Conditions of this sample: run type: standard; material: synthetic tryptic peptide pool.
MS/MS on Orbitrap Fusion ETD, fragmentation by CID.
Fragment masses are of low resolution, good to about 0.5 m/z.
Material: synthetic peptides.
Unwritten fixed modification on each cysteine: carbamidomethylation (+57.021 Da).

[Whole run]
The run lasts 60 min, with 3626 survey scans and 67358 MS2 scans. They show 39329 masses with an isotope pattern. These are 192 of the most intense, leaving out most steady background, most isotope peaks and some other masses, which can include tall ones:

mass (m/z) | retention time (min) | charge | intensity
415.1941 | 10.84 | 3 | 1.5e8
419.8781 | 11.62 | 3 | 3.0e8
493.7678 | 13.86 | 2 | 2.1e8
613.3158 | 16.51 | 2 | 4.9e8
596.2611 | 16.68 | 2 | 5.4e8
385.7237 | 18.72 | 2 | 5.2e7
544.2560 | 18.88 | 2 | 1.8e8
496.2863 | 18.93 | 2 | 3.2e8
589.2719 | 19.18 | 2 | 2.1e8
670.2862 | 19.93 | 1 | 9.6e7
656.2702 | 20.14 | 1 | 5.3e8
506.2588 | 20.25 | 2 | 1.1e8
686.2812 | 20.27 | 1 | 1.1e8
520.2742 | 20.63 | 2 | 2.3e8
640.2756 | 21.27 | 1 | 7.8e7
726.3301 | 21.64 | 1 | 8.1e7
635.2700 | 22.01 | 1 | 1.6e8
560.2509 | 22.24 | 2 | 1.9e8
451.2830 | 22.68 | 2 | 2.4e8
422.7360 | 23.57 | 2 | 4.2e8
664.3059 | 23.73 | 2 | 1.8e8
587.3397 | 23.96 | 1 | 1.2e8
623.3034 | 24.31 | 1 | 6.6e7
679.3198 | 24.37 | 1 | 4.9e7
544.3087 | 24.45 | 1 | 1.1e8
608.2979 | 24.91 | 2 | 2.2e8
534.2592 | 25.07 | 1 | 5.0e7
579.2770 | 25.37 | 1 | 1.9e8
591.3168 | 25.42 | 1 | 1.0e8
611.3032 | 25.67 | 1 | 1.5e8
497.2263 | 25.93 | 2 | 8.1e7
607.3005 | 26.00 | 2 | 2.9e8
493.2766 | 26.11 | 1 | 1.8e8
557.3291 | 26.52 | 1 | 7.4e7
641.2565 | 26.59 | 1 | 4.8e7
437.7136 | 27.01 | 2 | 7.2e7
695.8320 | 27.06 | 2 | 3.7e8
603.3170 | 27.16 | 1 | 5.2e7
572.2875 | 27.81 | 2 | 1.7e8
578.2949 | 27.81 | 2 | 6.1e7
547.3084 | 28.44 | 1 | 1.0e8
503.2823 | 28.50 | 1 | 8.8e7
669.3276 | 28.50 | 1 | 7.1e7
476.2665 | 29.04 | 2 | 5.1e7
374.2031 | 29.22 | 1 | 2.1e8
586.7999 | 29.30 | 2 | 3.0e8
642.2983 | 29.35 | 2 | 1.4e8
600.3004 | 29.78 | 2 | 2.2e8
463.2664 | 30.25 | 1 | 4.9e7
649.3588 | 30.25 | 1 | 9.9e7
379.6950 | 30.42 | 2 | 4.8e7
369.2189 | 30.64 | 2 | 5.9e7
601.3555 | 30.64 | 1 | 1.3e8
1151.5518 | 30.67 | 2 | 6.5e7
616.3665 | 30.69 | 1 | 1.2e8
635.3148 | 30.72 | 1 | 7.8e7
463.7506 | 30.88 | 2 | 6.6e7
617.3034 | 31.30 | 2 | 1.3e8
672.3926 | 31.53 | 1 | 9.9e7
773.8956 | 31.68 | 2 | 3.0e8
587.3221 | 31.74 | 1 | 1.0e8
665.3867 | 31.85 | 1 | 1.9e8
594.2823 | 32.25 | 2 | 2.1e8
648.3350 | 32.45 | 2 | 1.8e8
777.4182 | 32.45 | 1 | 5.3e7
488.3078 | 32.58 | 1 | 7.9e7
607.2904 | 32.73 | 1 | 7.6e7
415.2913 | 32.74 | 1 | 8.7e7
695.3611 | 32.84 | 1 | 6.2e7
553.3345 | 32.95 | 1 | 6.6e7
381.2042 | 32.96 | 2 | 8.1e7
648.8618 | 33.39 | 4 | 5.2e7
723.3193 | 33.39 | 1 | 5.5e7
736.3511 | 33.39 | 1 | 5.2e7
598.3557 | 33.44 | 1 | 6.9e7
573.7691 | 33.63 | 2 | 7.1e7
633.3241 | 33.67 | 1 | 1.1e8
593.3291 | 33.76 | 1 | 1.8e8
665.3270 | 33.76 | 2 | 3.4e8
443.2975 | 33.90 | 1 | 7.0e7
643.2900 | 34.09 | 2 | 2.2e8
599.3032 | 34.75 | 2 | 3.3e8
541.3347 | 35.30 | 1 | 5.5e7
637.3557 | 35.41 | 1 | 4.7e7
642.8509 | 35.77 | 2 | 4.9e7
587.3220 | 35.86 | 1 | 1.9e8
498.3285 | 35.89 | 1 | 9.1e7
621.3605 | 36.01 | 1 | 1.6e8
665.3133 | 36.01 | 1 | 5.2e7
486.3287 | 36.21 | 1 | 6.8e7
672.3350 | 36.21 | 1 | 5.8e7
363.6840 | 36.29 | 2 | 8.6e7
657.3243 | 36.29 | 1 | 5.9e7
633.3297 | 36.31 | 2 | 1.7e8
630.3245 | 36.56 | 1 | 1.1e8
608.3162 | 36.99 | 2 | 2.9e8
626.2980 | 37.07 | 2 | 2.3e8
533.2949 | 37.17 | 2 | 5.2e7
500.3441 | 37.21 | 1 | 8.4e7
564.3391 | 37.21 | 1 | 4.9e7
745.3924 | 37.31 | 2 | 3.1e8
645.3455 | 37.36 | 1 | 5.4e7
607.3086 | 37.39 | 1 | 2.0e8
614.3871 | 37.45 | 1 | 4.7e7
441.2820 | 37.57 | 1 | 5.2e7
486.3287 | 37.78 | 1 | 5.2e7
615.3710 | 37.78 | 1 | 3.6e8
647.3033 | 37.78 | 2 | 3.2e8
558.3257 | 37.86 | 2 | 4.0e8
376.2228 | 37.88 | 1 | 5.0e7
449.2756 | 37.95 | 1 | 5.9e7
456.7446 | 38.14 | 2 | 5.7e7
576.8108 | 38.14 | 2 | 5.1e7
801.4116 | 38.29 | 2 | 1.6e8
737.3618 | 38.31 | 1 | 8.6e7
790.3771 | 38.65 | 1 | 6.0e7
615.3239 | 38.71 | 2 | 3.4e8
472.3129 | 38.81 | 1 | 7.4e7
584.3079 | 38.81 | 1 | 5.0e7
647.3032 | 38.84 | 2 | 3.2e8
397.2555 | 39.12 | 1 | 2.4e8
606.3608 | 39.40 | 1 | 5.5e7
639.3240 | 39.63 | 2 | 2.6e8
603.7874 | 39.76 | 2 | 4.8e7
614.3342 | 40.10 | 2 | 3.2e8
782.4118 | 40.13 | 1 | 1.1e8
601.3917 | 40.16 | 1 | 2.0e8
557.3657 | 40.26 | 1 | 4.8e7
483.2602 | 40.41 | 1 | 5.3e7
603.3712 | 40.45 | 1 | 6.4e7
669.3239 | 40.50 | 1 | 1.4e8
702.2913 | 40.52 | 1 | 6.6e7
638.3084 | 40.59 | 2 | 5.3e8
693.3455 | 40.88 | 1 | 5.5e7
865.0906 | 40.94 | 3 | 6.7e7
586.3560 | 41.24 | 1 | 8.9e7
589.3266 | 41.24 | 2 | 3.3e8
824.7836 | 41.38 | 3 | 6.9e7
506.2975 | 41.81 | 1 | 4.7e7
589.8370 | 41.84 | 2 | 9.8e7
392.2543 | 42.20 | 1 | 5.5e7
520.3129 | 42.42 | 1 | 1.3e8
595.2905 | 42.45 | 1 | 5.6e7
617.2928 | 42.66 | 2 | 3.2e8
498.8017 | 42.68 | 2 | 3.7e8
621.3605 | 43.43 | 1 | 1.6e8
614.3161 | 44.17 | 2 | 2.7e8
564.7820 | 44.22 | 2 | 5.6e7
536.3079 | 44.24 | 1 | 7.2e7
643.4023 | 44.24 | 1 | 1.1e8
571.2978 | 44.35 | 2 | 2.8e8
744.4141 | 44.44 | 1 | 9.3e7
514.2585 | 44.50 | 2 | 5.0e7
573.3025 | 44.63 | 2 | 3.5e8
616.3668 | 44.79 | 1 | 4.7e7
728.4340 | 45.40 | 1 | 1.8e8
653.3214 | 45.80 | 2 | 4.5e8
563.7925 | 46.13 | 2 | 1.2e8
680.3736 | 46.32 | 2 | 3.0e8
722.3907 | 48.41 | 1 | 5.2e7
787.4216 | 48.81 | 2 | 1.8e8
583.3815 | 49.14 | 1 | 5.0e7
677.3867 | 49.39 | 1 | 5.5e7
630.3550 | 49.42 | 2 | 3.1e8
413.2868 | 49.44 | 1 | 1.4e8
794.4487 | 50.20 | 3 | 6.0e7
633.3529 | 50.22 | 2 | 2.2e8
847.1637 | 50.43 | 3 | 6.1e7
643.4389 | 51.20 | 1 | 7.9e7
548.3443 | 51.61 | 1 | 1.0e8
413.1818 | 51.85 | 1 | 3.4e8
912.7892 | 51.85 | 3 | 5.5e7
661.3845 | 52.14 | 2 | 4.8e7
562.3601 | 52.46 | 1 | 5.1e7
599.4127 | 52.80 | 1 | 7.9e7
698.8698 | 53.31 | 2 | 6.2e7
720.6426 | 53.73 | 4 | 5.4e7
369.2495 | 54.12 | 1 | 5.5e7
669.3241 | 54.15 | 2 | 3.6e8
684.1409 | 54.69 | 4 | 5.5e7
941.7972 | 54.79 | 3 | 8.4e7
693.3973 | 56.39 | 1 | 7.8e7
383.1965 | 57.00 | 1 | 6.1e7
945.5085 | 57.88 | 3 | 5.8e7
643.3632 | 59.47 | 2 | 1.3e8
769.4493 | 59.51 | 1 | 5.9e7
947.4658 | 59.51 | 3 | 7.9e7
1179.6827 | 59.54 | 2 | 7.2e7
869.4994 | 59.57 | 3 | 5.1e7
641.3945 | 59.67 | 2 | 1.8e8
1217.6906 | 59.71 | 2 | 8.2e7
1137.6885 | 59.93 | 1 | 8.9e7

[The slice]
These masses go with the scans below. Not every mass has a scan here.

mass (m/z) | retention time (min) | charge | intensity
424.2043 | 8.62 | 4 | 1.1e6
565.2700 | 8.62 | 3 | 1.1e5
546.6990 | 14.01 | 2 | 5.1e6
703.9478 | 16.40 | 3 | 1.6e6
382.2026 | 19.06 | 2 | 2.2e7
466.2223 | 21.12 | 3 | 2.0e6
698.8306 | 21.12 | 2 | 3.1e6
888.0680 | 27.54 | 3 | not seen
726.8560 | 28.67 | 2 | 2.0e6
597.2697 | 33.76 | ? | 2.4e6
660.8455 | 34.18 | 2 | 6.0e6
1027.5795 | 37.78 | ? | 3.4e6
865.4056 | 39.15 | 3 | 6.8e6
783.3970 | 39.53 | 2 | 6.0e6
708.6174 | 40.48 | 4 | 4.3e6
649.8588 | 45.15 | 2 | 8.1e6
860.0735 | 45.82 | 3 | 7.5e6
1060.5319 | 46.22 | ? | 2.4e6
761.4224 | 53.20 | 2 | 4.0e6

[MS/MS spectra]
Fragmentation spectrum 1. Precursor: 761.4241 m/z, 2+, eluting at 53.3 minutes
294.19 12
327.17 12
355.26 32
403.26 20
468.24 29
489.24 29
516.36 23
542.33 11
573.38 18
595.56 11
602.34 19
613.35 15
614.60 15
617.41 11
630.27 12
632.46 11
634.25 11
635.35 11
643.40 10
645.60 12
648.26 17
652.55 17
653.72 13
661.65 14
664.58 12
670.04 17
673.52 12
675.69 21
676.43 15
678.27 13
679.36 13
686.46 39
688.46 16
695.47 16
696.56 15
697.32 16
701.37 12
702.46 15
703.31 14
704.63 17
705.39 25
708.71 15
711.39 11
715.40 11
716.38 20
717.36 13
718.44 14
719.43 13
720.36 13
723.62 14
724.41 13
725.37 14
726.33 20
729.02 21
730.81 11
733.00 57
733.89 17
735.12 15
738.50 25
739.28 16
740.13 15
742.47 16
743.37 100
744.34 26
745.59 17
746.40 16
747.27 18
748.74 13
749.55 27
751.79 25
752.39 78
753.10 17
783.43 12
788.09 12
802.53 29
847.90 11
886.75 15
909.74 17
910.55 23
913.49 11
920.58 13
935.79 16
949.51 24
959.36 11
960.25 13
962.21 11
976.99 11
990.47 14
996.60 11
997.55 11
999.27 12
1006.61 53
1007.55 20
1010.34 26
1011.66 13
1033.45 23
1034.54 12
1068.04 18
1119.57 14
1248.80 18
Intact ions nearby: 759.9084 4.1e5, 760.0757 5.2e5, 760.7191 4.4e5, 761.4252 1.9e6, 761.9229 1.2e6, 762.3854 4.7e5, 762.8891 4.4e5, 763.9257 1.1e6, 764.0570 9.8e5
Putative peptide: LCELGFSILTQLK
Posterior probability: 99%
Peak annotations:
| m/z | ion |
|---|---|
| 403.26 | b3 |
| 489.24 | y4 |
| 516.36 | b4 |
| 573.38 | b5 |
| 602.34 | y5 |
| 715.40 | y6 |
| 752.39 | precursor-H2O^2+ |
| 802.53 | y7 |
| 920.58 | b8 |
| 949.51 | y8 |
| 1006.61 | y9 |
| 1007.55 | y9 M+1 |
| 1033.45 | b9 |
| 1034.54 | b9 M+1 |
| 1119.57 | y10 |
| 1248.80 | y11 |

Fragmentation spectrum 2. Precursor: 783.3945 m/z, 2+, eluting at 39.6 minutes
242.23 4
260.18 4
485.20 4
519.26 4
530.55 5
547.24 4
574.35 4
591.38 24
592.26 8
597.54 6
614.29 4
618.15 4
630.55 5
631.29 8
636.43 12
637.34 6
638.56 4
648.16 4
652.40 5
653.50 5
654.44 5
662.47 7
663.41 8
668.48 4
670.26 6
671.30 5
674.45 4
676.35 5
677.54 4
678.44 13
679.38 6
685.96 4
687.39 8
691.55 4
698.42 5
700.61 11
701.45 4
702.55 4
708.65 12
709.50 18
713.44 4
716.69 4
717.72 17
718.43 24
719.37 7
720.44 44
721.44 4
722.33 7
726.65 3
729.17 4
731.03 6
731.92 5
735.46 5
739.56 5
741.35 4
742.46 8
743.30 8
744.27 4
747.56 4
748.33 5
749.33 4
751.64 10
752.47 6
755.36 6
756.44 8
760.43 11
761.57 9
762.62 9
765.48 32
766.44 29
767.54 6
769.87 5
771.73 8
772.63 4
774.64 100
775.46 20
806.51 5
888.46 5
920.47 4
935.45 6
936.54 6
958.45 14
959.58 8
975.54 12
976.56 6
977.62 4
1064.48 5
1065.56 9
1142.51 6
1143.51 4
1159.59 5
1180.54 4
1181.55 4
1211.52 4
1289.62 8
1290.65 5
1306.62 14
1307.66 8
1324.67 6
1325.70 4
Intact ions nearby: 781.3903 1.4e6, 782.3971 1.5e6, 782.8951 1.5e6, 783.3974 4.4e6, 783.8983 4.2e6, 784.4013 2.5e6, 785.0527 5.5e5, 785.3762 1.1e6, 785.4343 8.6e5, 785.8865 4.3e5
Putative peptide: QILM(ox)EEKSPSFQL
Posterior probability: 99%
Peak annotations:
| m/z | ion |
|---|---|
| 260.18 | y2 |
| 485.20 | b4-NH3 |
| 574.35 | y5-NH3 |
| 591.38 | y5 |
| 592.26 | y5 M+1 |
| 614.29 | b5-NH3 |
| 631.29 | b5 |
| 678.44 | y6 |
| 679.38 | y6 M+1 |
| 742.46 | b6-H2O |
| 760.43 | b6 |
| 774.64 | precursor-H2O^2+ |
| 806.51 | y7 |
| 888.46 | b7 |
| 935.45 | y8 |
| 958.45 | b8-NH3 |
| 959.58 | b8-NH3 M+1 |
| 975.54 | b8 |
| 976.56 | b8 M+1 |
| 1142.51 | b10-NH3 |
| 1143.51 | b10-NH3 M+1 |
| 1159.59 | b10 |
| 1211.52 | y10 |
| 1289.62 | b11-NH3 |
| 1290.65 | b11-NH3 M+1 |
| 1306.62 | b11 |
| 1324.67 | y11 |
| 1325.70 | y11 M+1 |

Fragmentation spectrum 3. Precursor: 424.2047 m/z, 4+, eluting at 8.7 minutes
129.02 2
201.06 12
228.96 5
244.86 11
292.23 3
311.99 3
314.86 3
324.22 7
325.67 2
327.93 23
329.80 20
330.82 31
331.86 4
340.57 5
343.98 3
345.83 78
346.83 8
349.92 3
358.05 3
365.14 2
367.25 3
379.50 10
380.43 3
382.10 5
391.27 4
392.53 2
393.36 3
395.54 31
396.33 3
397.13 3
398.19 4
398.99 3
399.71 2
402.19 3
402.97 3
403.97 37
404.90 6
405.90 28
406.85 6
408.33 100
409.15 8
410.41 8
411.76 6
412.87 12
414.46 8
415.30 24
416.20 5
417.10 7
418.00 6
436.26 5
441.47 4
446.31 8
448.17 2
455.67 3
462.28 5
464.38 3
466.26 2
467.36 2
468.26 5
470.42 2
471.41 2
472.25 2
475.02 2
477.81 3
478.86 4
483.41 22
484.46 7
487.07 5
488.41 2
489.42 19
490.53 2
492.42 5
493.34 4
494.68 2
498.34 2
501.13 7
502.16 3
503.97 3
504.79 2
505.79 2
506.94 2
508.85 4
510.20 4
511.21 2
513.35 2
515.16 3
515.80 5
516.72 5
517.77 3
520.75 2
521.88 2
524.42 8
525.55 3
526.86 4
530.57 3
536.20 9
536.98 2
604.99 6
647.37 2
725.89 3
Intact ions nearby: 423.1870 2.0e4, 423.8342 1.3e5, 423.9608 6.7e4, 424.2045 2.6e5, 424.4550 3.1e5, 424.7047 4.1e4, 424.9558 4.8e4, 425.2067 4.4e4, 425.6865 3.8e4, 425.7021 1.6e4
Putative peptide: DLEKHAESHM(ox)QQPK
Posterior probability: 99%
Peak annotations:
| m/z | ion |
|---|---|
| 201.06 | a2 |
| 446.31 | y11^3+ |
| 489.42 | y12^3+ |
| 536.20 | y9^2+ |
| 647.37 | y5 |

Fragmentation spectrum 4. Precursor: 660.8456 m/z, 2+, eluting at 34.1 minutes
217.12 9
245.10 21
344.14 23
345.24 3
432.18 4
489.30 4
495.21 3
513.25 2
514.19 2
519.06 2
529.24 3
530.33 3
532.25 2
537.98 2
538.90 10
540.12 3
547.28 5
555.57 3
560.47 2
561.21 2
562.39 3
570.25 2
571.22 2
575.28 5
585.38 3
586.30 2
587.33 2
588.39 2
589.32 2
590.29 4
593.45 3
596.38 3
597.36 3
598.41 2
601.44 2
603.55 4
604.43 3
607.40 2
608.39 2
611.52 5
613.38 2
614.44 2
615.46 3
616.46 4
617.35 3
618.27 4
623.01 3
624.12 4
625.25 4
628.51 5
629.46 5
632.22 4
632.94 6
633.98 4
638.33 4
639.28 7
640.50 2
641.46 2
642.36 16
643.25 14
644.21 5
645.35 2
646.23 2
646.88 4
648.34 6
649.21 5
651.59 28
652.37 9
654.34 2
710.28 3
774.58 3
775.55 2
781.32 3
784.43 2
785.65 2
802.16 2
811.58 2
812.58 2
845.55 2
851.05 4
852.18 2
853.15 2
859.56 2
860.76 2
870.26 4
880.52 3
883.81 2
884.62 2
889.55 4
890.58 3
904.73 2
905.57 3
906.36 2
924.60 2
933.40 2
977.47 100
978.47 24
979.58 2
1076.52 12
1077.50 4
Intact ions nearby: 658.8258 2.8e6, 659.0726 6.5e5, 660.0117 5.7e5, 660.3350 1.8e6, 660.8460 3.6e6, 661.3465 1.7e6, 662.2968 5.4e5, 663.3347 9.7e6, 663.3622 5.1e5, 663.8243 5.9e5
Putative peptide: PFVPVAYDTSPK
Posterior probability: 99%
Peak annotations:
| m/z | ion |
|---|---|
| 217.12 | a2 |
| 245.10 | b2 |
| 344.14 | b3 |
| 432.18 | y4 |
| 529.24 | y5-H2O |
| 538.90 | y10^2+ |
| 547.28 | y5 |
| 651.59 | precursor-H2O^2+ |
| 710.28 | y6 |
| 781.32 | y7 |
| 977.47 | y9 |
| 978.47 | y9 M+1 |
| 1076.52 | y10 |

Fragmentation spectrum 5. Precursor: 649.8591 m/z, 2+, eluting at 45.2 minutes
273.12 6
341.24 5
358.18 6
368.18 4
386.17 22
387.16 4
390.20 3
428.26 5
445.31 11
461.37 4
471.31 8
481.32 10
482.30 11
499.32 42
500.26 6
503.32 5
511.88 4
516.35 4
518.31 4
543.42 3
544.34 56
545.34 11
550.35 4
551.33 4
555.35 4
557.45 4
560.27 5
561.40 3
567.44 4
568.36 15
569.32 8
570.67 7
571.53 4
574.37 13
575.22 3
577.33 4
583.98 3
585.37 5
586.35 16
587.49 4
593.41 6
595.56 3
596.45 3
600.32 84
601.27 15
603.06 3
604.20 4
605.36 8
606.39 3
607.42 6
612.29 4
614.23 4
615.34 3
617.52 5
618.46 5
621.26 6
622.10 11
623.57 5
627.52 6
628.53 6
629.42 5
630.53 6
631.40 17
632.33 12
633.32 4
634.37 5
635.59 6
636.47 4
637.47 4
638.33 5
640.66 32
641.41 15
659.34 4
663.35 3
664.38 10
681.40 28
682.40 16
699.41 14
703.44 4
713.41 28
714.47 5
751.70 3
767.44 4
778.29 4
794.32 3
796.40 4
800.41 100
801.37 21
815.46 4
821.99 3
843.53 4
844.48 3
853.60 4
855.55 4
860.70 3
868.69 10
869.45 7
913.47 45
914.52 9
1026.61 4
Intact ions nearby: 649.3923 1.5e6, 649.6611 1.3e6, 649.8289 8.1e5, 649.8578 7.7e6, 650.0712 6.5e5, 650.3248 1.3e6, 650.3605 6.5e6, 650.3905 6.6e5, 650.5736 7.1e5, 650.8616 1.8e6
Putative peptide: SANLISIPIYHA
Posterior probability: 99%
Peak annotations:
| m/z | ion |
|---|---|
| 273.12 | b3 |
| 358.18 | a4 |
| 368.18 | b4-H2O |
| 386.17 | b4 |
| 387.16 | b4 M+1 |
| 390.20 | y3 |
| 471.31 | a5 |
| 481.32 | b5-H2O |
| 482.30 | b5-NH3 |
| 499.32 | b5 |
| 500.26 | b5 M+1 |
| 503.32 | y4 |
| 568.36 | b6-H2O |
| 586.35 | b6 |
| 587.49 | b6 M+1 |
| 600.32 | y5 |
| 601.27 | y5 M+1 |
| 640.66 | precursor-H2O^2+ |
| 681.40 | b7-H2O |
| 699.41 | b7 |
| 713.41 | y6 |
| 714.47 | y6 M+1 |
| 796.40 | b8 |
| 800.41 | y7 |
| 801.37 | y7 M+1 |
| 913.47 | y8 |
| 914.52 | y8 M+1 |
| 1026.61 | y9 |

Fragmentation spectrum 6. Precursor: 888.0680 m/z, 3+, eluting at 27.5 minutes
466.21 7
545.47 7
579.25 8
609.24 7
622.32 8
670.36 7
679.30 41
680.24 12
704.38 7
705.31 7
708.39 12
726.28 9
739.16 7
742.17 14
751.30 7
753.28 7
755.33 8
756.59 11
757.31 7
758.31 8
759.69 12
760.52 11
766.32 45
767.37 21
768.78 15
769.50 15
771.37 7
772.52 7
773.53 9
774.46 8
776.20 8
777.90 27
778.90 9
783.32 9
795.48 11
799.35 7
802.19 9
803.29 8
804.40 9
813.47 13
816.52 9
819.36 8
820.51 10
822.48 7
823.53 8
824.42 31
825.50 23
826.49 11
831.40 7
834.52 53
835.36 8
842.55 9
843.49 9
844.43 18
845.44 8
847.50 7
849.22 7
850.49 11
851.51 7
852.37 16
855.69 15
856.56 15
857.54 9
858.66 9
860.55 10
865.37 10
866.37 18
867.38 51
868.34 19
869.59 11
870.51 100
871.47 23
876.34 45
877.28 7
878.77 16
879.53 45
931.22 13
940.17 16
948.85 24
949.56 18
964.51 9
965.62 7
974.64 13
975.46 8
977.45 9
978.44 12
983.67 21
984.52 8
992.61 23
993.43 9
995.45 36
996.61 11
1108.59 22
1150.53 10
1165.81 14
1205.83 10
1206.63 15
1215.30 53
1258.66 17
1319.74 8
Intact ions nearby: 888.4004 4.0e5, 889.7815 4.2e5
Putative peptide: NDTGNDHPISVSTSEIQTSGCEVSK
Posterior probability: 99%
Peak annotations:
| m/z | ion |
|---|---|
| 622.32 | y5 |
| 679.30 | y6 |
| 680.24 | y6 M+1 |
| 726.28 | a7 |
| 766.32 | y7 |
| 767.37 | y7 M+1 |
| 777.90 | b15^2+ |
| 834.52 | b16^2+ |
| 867.38 | y8 |
| 868.34 | y8 M+1 |
| 948.85 | b18^2+ |
| 977.45 | y9-H2O |
| 978.44 | y9-NH3 |
| 992.61 | b19^2+ |
| 995.45 | y9 |
| 996.61 | y9 M+1 |
| 1108.59 | y10 |
| 1150.53 | b11 |
| 1215.30 | b23^2+ |
| 1258.66 | b24^2+ |

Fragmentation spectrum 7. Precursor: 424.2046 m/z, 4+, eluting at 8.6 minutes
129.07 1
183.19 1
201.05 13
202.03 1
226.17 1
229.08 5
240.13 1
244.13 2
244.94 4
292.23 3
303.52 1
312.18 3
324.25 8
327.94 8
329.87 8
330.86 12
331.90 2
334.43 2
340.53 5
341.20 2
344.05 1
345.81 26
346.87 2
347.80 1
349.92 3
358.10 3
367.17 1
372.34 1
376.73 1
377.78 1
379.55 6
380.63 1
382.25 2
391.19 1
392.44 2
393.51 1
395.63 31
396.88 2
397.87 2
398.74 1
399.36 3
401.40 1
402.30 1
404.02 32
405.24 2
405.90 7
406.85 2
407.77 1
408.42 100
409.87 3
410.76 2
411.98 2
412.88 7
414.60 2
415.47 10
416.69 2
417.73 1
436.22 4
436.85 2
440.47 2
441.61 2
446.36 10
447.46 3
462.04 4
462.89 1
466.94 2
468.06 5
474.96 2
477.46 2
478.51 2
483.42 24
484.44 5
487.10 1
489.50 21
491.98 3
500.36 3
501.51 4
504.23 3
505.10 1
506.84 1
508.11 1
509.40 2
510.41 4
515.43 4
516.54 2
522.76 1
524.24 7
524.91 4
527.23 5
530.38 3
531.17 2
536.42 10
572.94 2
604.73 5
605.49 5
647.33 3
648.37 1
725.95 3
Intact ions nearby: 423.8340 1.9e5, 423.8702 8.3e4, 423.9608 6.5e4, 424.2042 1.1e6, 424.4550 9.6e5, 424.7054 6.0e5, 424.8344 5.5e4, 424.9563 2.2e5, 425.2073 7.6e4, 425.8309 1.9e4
The same precursor as scan 3 and at about the same time. Shared peaks include scan 3's y5, y9^2+, y11^3+ and y12^3+.
Putative peptide: DLEKHAESHM(ox)QQPK
Posterior probability: 99%
Peak annotations:
| m/z | ion |
|---|---|
| 201.05 | a2 |
| 229.08 | b2 |
| 404.02 | y10^3+ or b7-NH3^2+ |
| 446.36 | y11^3+ |
| 483.42 | y12-H2O^3+ or y4-NH3 |
| 489.50 | y12^3+ |
| 500.36 | y4 |
| 536.42 | y9^2+ |
| 604.73 | y10^2+ |
| 647.33 | y5 |
| 648.37 | y5 M+1 |

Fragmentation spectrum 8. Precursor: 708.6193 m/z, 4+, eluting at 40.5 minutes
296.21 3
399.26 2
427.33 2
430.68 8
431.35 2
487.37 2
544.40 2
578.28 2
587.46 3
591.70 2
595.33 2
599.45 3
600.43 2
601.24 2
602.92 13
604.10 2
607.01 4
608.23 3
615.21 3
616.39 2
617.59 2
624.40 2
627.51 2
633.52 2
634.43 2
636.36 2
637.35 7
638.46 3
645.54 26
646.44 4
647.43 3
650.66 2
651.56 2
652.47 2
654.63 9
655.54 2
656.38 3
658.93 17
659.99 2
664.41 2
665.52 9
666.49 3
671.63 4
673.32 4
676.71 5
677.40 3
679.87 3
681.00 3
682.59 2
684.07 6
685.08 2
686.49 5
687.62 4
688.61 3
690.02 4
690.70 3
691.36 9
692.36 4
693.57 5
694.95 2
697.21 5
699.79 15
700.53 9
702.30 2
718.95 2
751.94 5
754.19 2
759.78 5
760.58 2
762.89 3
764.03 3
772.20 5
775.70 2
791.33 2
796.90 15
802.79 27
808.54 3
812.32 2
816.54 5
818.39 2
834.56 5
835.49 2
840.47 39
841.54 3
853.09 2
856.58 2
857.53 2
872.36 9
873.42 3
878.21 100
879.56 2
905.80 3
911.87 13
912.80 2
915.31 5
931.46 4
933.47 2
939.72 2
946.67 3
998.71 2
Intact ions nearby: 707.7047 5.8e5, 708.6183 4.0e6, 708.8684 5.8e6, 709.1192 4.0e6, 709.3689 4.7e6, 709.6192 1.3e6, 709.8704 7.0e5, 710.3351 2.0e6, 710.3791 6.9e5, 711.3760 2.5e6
Putative peptide: VTLIQM(ox)THFLEVNPQADQLPHVER
Posterior probability: 98%
Peak annotations:
| m/z | ion |
|---|---|
| 427.33 | b4 |
| 637.35 | y5 |
| 638.46 | y5 M+1 |
| 645.54 | y11^2+ |
| 665.52 | b11^2+ |
| 802.79 | y20^3+ |
| 840.47 | y21^3+ |
| 878.21 | y7 or y22^3+ |
| 911.87 | y23^3+ or b16-NH3^2+ |

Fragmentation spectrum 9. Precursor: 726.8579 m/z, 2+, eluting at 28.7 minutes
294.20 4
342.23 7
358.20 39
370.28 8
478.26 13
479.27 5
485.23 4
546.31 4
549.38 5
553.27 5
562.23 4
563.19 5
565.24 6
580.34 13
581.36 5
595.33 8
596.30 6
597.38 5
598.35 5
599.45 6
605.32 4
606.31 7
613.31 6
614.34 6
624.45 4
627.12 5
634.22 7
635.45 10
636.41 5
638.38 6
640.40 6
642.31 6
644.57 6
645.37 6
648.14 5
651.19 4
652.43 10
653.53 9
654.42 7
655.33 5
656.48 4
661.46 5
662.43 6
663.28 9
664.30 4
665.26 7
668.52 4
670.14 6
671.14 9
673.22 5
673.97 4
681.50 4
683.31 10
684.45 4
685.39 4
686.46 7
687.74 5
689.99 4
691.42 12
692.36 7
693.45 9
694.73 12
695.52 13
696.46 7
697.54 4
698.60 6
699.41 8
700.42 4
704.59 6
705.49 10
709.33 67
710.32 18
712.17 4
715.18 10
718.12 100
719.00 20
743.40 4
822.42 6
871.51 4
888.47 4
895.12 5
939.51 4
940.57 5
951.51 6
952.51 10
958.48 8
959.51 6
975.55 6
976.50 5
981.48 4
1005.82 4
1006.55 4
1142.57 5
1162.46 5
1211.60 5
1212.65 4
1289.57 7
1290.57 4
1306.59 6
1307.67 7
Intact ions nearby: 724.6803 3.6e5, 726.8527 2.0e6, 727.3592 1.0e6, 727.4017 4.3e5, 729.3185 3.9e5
Relative to scan 2, this peptide measures about 113.07 Da lighter. Shared peaks include that scan's b7 and b8. Moved by the same mass: scan 2's y5 to 478.26 (y4 here), y6 to 565.24 (y5 here), y7 to 693.45 (y6 here), y8 to 822.42 (y7 here), y11 to 1211.60 (y10 here).
Putative peptide: QILM(ox)EEKSPSFQ
Posterior probability: 99%
Peak annotations:
| m/z | ion |
|---|---|
| 294.20 | y2 |
| 478.26 | y4 |
| 479.27 | y4 M+1 |
| 485.23 | b4-NH3 |
| 565.24 | y5 |
| 580.34 | b10^2+ |
| 613.31 | b5-H2O |
| 663.28 | y11^2+ |
| 693.45 | y6 |
| 718.12 | precursor-H2O^2+ |
| 743.40 | b6-NH3 |
| 822.42 | y7 |
| 871.51 | b7-NH3 |
| 888.47 | b7 |
| 951.51 | y8 |
| 958.48 | b8-NH3 |
| 959.51 | b8-NH3 M+1 |
| 975.55 | b8 |
| 976.50 | b8 M+1 |
| 1142.57 | b10-NH3 |
| 1211.60 | y10 |
| 1212.65 | y10 M+1 |
| 1289.57 | b11-NH3 |
| 1290.57 | b11-NH3 M+1 |

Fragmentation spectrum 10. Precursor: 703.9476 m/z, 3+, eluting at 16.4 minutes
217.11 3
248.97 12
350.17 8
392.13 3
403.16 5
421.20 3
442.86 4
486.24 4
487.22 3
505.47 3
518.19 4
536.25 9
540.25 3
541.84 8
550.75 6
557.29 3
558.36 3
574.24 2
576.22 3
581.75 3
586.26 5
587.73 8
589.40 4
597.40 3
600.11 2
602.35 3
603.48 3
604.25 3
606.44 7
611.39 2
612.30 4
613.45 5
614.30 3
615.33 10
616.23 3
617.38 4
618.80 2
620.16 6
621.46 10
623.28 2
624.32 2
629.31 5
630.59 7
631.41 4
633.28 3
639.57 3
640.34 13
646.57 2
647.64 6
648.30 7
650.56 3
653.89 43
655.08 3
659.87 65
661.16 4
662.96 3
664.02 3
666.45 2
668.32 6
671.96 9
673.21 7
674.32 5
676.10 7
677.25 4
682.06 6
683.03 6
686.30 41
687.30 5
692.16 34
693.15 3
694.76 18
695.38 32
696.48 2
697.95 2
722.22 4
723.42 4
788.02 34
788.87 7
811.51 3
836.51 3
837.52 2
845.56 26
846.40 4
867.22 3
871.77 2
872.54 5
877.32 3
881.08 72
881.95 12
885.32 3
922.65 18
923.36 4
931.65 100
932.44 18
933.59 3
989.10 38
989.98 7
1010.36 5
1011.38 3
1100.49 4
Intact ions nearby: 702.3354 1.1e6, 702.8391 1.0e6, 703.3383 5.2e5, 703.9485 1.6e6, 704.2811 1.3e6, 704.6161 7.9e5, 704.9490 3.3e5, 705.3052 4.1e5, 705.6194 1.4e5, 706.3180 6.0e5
Putative peptide: FSHVDSPNSECKGEDATDD
Posterior probability: 99%
Peak annotations:
| m/z | ion |
|---|---|
| 248.97 | y2 |
| 350.17 | y3 |
| 421.20 | y4 |
| 536.25 | y5 |
| 586.26 | b5 |
| 587.73 | b16^3+ |
| 621.46 | b17^3+ |
| 659.87 | b18^3+ |
| 673.21 | b6 |
| 694.76 | b12^2+ |
| 722.22 | y7 |
| 788.02 | b14^2+ |
| 845.56 | b15^2+ |
| 881.08 | b16^2+ |
| 922.65 | b17-H2O^2+ |
| 931.65 | b17^2+ |
| 989.10 | b18^2+ |
| 1010.36 | y9 |
| 1011.38 | y9 M+1 |
| 1100.49 | b10 |

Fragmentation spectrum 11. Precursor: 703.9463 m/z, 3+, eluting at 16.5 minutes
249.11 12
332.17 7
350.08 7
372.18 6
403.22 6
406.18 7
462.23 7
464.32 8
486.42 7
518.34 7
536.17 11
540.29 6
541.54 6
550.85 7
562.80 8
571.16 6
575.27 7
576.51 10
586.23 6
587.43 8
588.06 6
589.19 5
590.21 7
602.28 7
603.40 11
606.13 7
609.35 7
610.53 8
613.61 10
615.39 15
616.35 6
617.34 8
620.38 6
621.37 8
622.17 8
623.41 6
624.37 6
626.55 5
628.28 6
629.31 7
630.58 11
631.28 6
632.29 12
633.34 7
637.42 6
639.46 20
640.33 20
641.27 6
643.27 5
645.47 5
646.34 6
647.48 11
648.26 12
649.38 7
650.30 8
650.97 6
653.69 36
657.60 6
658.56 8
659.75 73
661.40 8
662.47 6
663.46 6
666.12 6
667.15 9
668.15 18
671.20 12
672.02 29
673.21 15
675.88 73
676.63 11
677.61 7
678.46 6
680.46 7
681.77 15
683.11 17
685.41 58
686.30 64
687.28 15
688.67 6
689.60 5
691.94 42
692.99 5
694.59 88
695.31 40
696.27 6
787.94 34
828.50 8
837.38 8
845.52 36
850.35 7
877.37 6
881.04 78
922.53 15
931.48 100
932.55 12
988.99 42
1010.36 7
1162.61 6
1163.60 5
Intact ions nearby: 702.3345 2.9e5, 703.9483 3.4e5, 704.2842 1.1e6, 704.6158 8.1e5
Same precursor as scan 10 and at about the same time. The peaks in common include scan 10's b16^2+, b17^2+, b18^2+, b18^3+, y2, y3, y5 and y9.
Putative peptide: FSHVDSPNSECKGEDATDD
Posterior probability: 99%
Peak annotations:
| m/z | ion |
|---|---|
| 249.11 | y2 |
| 350.08 | y3 |
| 372.18 | b3 |
| 536.17 | y5 |
| 586.23 | b5 |
| 613.61 | y11^2+ |
| 630.58 | b11^2+ |
| 659.75 | b18^3+ |
| 671.20 | y12^2+ |
| 694.59 | b12^2+ |
| 787.94 | b14^2+ |
| 845.52 | b15^2+ |
| 850.35 | y8 |
| 881.04 | b16^2+ |
| 922.53 | b17-H2O^2+ |
| 931.48 | b17^2+ |
| 988.99 | b18^2+ |
| 1010.36 | y9 |

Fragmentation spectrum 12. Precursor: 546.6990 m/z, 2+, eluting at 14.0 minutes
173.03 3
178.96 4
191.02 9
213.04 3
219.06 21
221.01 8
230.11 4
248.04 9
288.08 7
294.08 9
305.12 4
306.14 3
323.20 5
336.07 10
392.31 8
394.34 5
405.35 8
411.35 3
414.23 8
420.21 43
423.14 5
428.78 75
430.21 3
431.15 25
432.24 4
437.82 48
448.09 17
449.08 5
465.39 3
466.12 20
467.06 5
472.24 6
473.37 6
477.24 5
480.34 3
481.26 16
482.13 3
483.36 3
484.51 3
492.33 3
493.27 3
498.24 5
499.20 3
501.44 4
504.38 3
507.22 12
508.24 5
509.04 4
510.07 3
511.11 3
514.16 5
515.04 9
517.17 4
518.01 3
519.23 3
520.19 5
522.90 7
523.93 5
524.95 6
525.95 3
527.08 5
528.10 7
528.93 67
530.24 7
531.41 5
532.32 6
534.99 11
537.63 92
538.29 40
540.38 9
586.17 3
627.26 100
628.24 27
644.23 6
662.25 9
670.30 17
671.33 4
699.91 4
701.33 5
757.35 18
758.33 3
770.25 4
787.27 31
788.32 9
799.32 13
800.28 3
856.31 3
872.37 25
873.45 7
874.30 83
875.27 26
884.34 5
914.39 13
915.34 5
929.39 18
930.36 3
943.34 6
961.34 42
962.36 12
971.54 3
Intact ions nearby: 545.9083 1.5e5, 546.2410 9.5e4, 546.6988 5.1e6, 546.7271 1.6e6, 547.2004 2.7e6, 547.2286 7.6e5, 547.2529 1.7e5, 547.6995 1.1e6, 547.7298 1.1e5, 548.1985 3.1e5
Putative peptide: MSSCPVHDC
Posterior probability: 99%
Peak annotations:
| m/z | ion |
|---|---|
| 178.96 | y1 |
| 191.02 | a2 |
| 219.06 | b2 |
| 288.08 | b3-H2O |
| 294.08 | y2 |
| 306.14 | b3 |
| 428.78 | y7-H2O^2+ |
| 431.15 | y3 |
| 432.24 | y3 M+1 |
| 437.82 | y7^2+ |
| 448.09 | b4-H2O |
| 449.08 | b4-H2O M+1 |
| 466.12 | b4 |
| 467.06 | b4 M+1 |
| 481.26 | y8^2+ |
| 530.24 | y4 |
| 537.63 | precursor-H2O^2+ |
| 627.26 | y5 |
| 628.24 | y5 M+1 |
| 644.23 | b6-H2O |
| 662.25 | b6 |
| 787.27 | y6 |
| 788.32 | y6 M+1 |
| 799.32 | b7 |
| 800.28 | b7 M+1 |
| 856.31 | y7-H2O |
| 874.30 | y7 |
| 875.27 | y7 M+1 |
| 914.39 | b8 |
| 915.34 | b8 M+1 |
| 943.34 | y8-H2O |
| 961.34 | y8 |
| 962.36 | y8 M+1 |

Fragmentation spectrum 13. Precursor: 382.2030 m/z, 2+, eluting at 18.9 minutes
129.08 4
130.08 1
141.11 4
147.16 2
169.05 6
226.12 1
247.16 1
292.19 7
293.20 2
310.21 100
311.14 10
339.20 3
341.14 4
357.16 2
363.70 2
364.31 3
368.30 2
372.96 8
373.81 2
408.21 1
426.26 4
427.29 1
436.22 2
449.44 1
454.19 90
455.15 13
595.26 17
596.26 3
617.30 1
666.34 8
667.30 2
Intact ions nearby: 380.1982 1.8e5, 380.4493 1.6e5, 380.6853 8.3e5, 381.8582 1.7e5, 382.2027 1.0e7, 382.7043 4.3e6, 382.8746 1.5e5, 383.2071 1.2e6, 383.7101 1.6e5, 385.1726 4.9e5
Putative peptide: PAGIDYK
Posterior probability: 99%
Peak annotations:
| m/z | ion |
|---|---|
| 129.08 | y1-H2O |
| 141.11 | a2 |
| 147.16 | y1 |
| 169.05 | b2 |
| 292.19 | y2-H2O |
| 310.21 | y2 |
| 339.20 | b4 |
| 426.26 | a5 |
| 436.22 | b5-H2O |
| 454.19 | b5 |
| 455.15 | b5 M+1 |
| 595.26 | y5 |
| 596.26 | y5 M+1 |
| 617.30 | b6 |
| 666.34 | y6 |
| 667.30 | y6 M+1 |

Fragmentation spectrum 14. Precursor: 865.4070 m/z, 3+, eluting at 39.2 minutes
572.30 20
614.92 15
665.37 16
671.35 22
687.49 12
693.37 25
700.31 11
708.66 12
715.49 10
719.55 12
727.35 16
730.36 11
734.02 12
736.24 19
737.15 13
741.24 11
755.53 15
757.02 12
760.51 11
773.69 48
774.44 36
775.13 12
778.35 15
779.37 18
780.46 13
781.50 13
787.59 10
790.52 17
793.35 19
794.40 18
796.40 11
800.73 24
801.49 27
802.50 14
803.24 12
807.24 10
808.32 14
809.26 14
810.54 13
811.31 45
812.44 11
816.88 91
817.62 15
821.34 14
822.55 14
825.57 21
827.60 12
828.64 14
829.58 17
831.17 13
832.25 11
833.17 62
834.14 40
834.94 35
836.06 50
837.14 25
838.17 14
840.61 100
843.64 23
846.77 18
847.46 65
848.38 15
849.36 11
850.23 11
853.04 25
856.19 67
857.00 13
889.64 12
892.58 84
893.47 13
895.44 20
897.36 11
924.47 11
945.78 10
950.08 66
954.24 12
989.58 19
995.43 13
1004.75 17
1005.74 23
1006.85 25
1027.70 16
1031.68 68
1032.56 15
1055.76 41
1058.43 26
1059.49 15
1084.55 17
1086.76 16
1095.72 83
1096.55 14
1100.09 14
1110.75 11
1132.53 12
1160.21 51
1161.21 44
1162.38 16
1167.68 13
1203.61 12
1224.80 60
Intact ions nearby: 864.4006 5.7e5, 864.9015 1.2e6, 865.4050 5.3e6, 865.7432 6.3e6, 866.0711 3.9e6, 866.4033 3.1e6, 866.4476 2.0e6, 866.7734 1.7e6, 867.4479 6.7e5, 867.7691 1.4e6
Putative peptide: LHIDM(ox)TPFLKESGNALDYQEEAG
Posterior probability: 99%
Peak annotations:
| m/z | ion |
|---|---|
| 671.35 | b11^2+ |
| 727.35 | b6 |
| 811.31 | y7 |
| 816.88 | b21^3+ |
| 836.06 | b15^2+ |
| 840.61 | b22^3+ |
| 892.58 | b16^2+ |
| 924.47 | y8 |
| 950.08 | b17^2+ |
| 995.43 | y9 |
| 1031.68 | b18^2+ |
| 1084.55 | b9 |
| 1095.72 | b19^2+ |
| 1160.21 | b20^2+ |
| 1224.80 | b21^2+ |

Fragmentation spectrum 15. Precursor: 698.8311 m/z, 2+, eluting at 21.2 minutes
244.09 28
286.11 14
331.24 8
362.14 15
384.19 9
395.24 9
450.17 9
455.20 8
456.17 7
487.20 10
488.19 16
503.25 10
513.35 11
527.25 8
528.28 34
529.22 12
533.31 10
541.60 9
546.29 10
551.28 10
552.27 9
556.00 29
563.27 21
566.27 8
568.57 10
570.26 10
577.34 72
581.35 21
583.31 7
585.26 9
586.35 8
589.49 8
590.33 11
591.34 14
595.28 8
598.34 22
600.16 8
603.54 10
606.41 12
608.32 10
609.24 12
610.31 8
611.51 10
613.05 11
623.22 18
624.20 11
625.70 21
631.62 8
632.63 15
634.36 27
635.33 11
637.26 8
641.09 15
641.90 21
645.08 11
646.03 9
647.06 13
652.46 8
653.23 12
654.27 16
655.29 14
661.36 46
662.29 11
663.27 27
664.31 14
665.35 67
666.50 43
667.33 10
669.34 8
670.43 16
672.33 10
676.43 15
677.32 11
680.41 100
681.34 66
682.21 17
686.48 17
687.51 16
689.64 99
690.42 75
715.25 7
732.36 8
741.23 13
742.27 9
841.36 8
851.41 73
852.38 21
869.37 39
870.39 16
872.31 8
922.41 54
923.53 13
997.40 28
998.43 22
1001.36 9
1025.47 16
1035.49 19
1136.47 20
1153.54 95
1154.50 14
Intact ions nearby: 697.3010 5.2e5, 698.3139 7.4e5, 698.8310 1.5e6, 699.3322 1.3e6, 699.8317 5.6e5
Putative peptide: NSCLAWHRGAPAG
Posterior probability: 99%
Peak annotations:
| m/z | ion |
|---|---|
| 244.09 | y3 |
| 362.14 | b3 |
| 528.28 | y6 |
| 546.29 | b5 |
| 577.34 | b10^2+ |
| 598.34 | y11^2+ |
| 641.90 | y12^2+ |
| 661.36 | b12^2+ |
| 665.35 | y7 |
| 689.64 | precursor-H2O^2+ |
| 715.25 | b6-NH3 |
| 732.36 | b6 |
| 851.41 | y8 |
| 869.37 | b7 |
| 870.39 | b7 M+1 |
| 922.41 | y9 |
| 923.53 | y9 M+1 |
| 1025.47 | b8 |
| 1035.49 | y10 |
| 1136.47 | b10-NH3 |
| 1153.54 | b10 |
| 1154.50 | b10 M+1 |

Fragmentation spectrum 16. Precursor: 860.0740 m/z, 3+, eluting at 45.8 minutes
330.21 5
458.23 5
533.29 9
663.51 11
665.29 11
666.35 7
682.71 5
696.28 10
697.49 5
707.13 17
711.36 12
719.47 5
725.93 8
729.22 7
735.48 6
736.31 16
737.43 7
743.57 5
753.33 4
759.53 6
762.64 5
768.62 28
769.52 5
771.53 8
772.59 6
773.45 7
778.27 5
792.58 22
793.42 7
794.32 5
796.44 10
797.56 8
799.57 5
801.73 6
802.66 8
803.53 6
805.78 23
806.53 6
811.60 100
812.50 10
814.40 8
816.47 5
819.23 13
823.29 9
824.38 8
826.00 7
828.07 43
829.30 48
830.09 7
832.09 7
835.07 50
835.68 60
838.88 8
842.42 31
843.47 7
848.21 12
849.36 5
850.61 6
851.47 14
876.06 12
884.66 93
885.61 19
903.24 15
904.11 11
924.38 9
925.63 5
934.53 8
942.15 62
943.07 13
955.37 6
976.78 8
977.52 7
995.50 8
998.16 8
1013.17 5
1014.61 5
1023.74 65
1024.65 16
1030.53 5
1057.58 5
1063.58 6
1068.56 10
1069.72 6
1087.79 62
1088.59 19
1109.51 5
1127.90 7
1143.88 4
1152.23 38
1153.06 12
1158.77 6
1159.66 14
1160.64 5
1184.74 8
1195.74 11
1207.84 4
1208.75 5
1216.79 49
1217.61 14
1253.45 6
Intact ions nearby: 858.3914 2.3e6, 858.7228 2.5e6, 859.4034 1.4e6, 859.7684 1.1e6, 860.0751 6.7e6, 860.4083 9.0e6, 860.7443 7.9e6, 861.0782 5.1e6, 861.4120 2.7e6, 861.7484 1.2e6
Against scan 14, the neutral mass is about 16.00 Da lighter. Recurring here: that scan's y8 and y9. Shifted by that mass, divided by the ion's charge: that scan's b6 to 711.36, b9 to 1068.56, b11^2+ to 663.51, b15^2+ to 828.07, b16^2+ to 884.66.
Putative peptide: LHIDMTPFLKESGNALDYQEEAG
Posterior probability: 99%
Peak annotations:
| m/z | ion |
|---|---|
| 533.29 | y5 |
| 663.51 | b11^2+ |
| 696.28 | y6 |
| 707.13 | b12^2+ |
| 711.36 | b6 |
| 735.48 | b13^2+ |
| 768.62 | b20^3+ |
| 792.58 | b14^2+ |
| 811.60 | b21^3+ or y7 |
| 828.07 | b15^2+ |
| 835.07 | b22^3+ |
| 884.66 | b16^2+ |
| 924.38 | y8 |
| 934.53 | y17^2+ |
| 942.15 | b17^2+ |
| 955.37 | b8 |
| 977.52 | y9-H2O |
| 995.50 | y9 |
| 1023.74 | b18^2+ |
| 1068.56 | b9 |
| 1069.72 | b9 M+1 |
| 1087.79 | b19^2+ |
| 1109.51 | y10 |
| 1152.23 | b20^2+ |
| 1216.79 | b21^2+ |
| 1253.45 | y12 |

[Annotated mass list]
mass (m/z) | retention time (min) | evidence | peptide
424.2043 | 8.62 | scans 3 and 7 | DLEKHAESHM(ox)QQPK
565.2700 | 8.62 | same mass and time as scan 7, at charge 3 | DLEKHAESHM(ox)QQPK
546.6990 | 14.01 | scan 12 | MSSCPVHDC
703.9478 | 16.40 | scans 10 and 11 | FSHVDSPNSECKGEDATDD
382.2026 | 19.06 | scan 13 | PAGIDYK
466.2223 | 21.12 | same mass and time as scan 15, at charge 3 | NSCLAWHRGAPAG
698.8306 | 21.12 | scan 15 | NSCLAWHRGAPAG
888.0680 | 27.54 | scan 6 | NDTGNDHPISVSTSEIQTSGCEVSK
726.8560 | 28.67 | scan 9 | QILM(ox)EEKSPSFQ
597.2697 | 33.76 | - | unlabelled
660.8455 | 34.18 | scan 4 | PFVPVAYDTSPK
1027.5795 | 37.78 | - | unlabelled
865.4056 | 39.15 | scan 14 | LHIDM(ox)TPFLKESGNALDYQEEAG
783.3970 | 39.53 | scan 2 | QILM(ox)EEKSPSFQL
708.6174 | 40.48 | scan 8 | VTLIQM(ox)THFLEVNPQADQLPHVER
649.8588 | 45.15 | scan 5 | SANLISIPIYHA
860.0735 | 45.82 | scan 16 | LHIDMTPFLKESGNALDYQEEAG
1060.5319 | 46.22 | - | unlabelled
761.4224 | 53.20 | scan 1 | LCELGFSILTQLK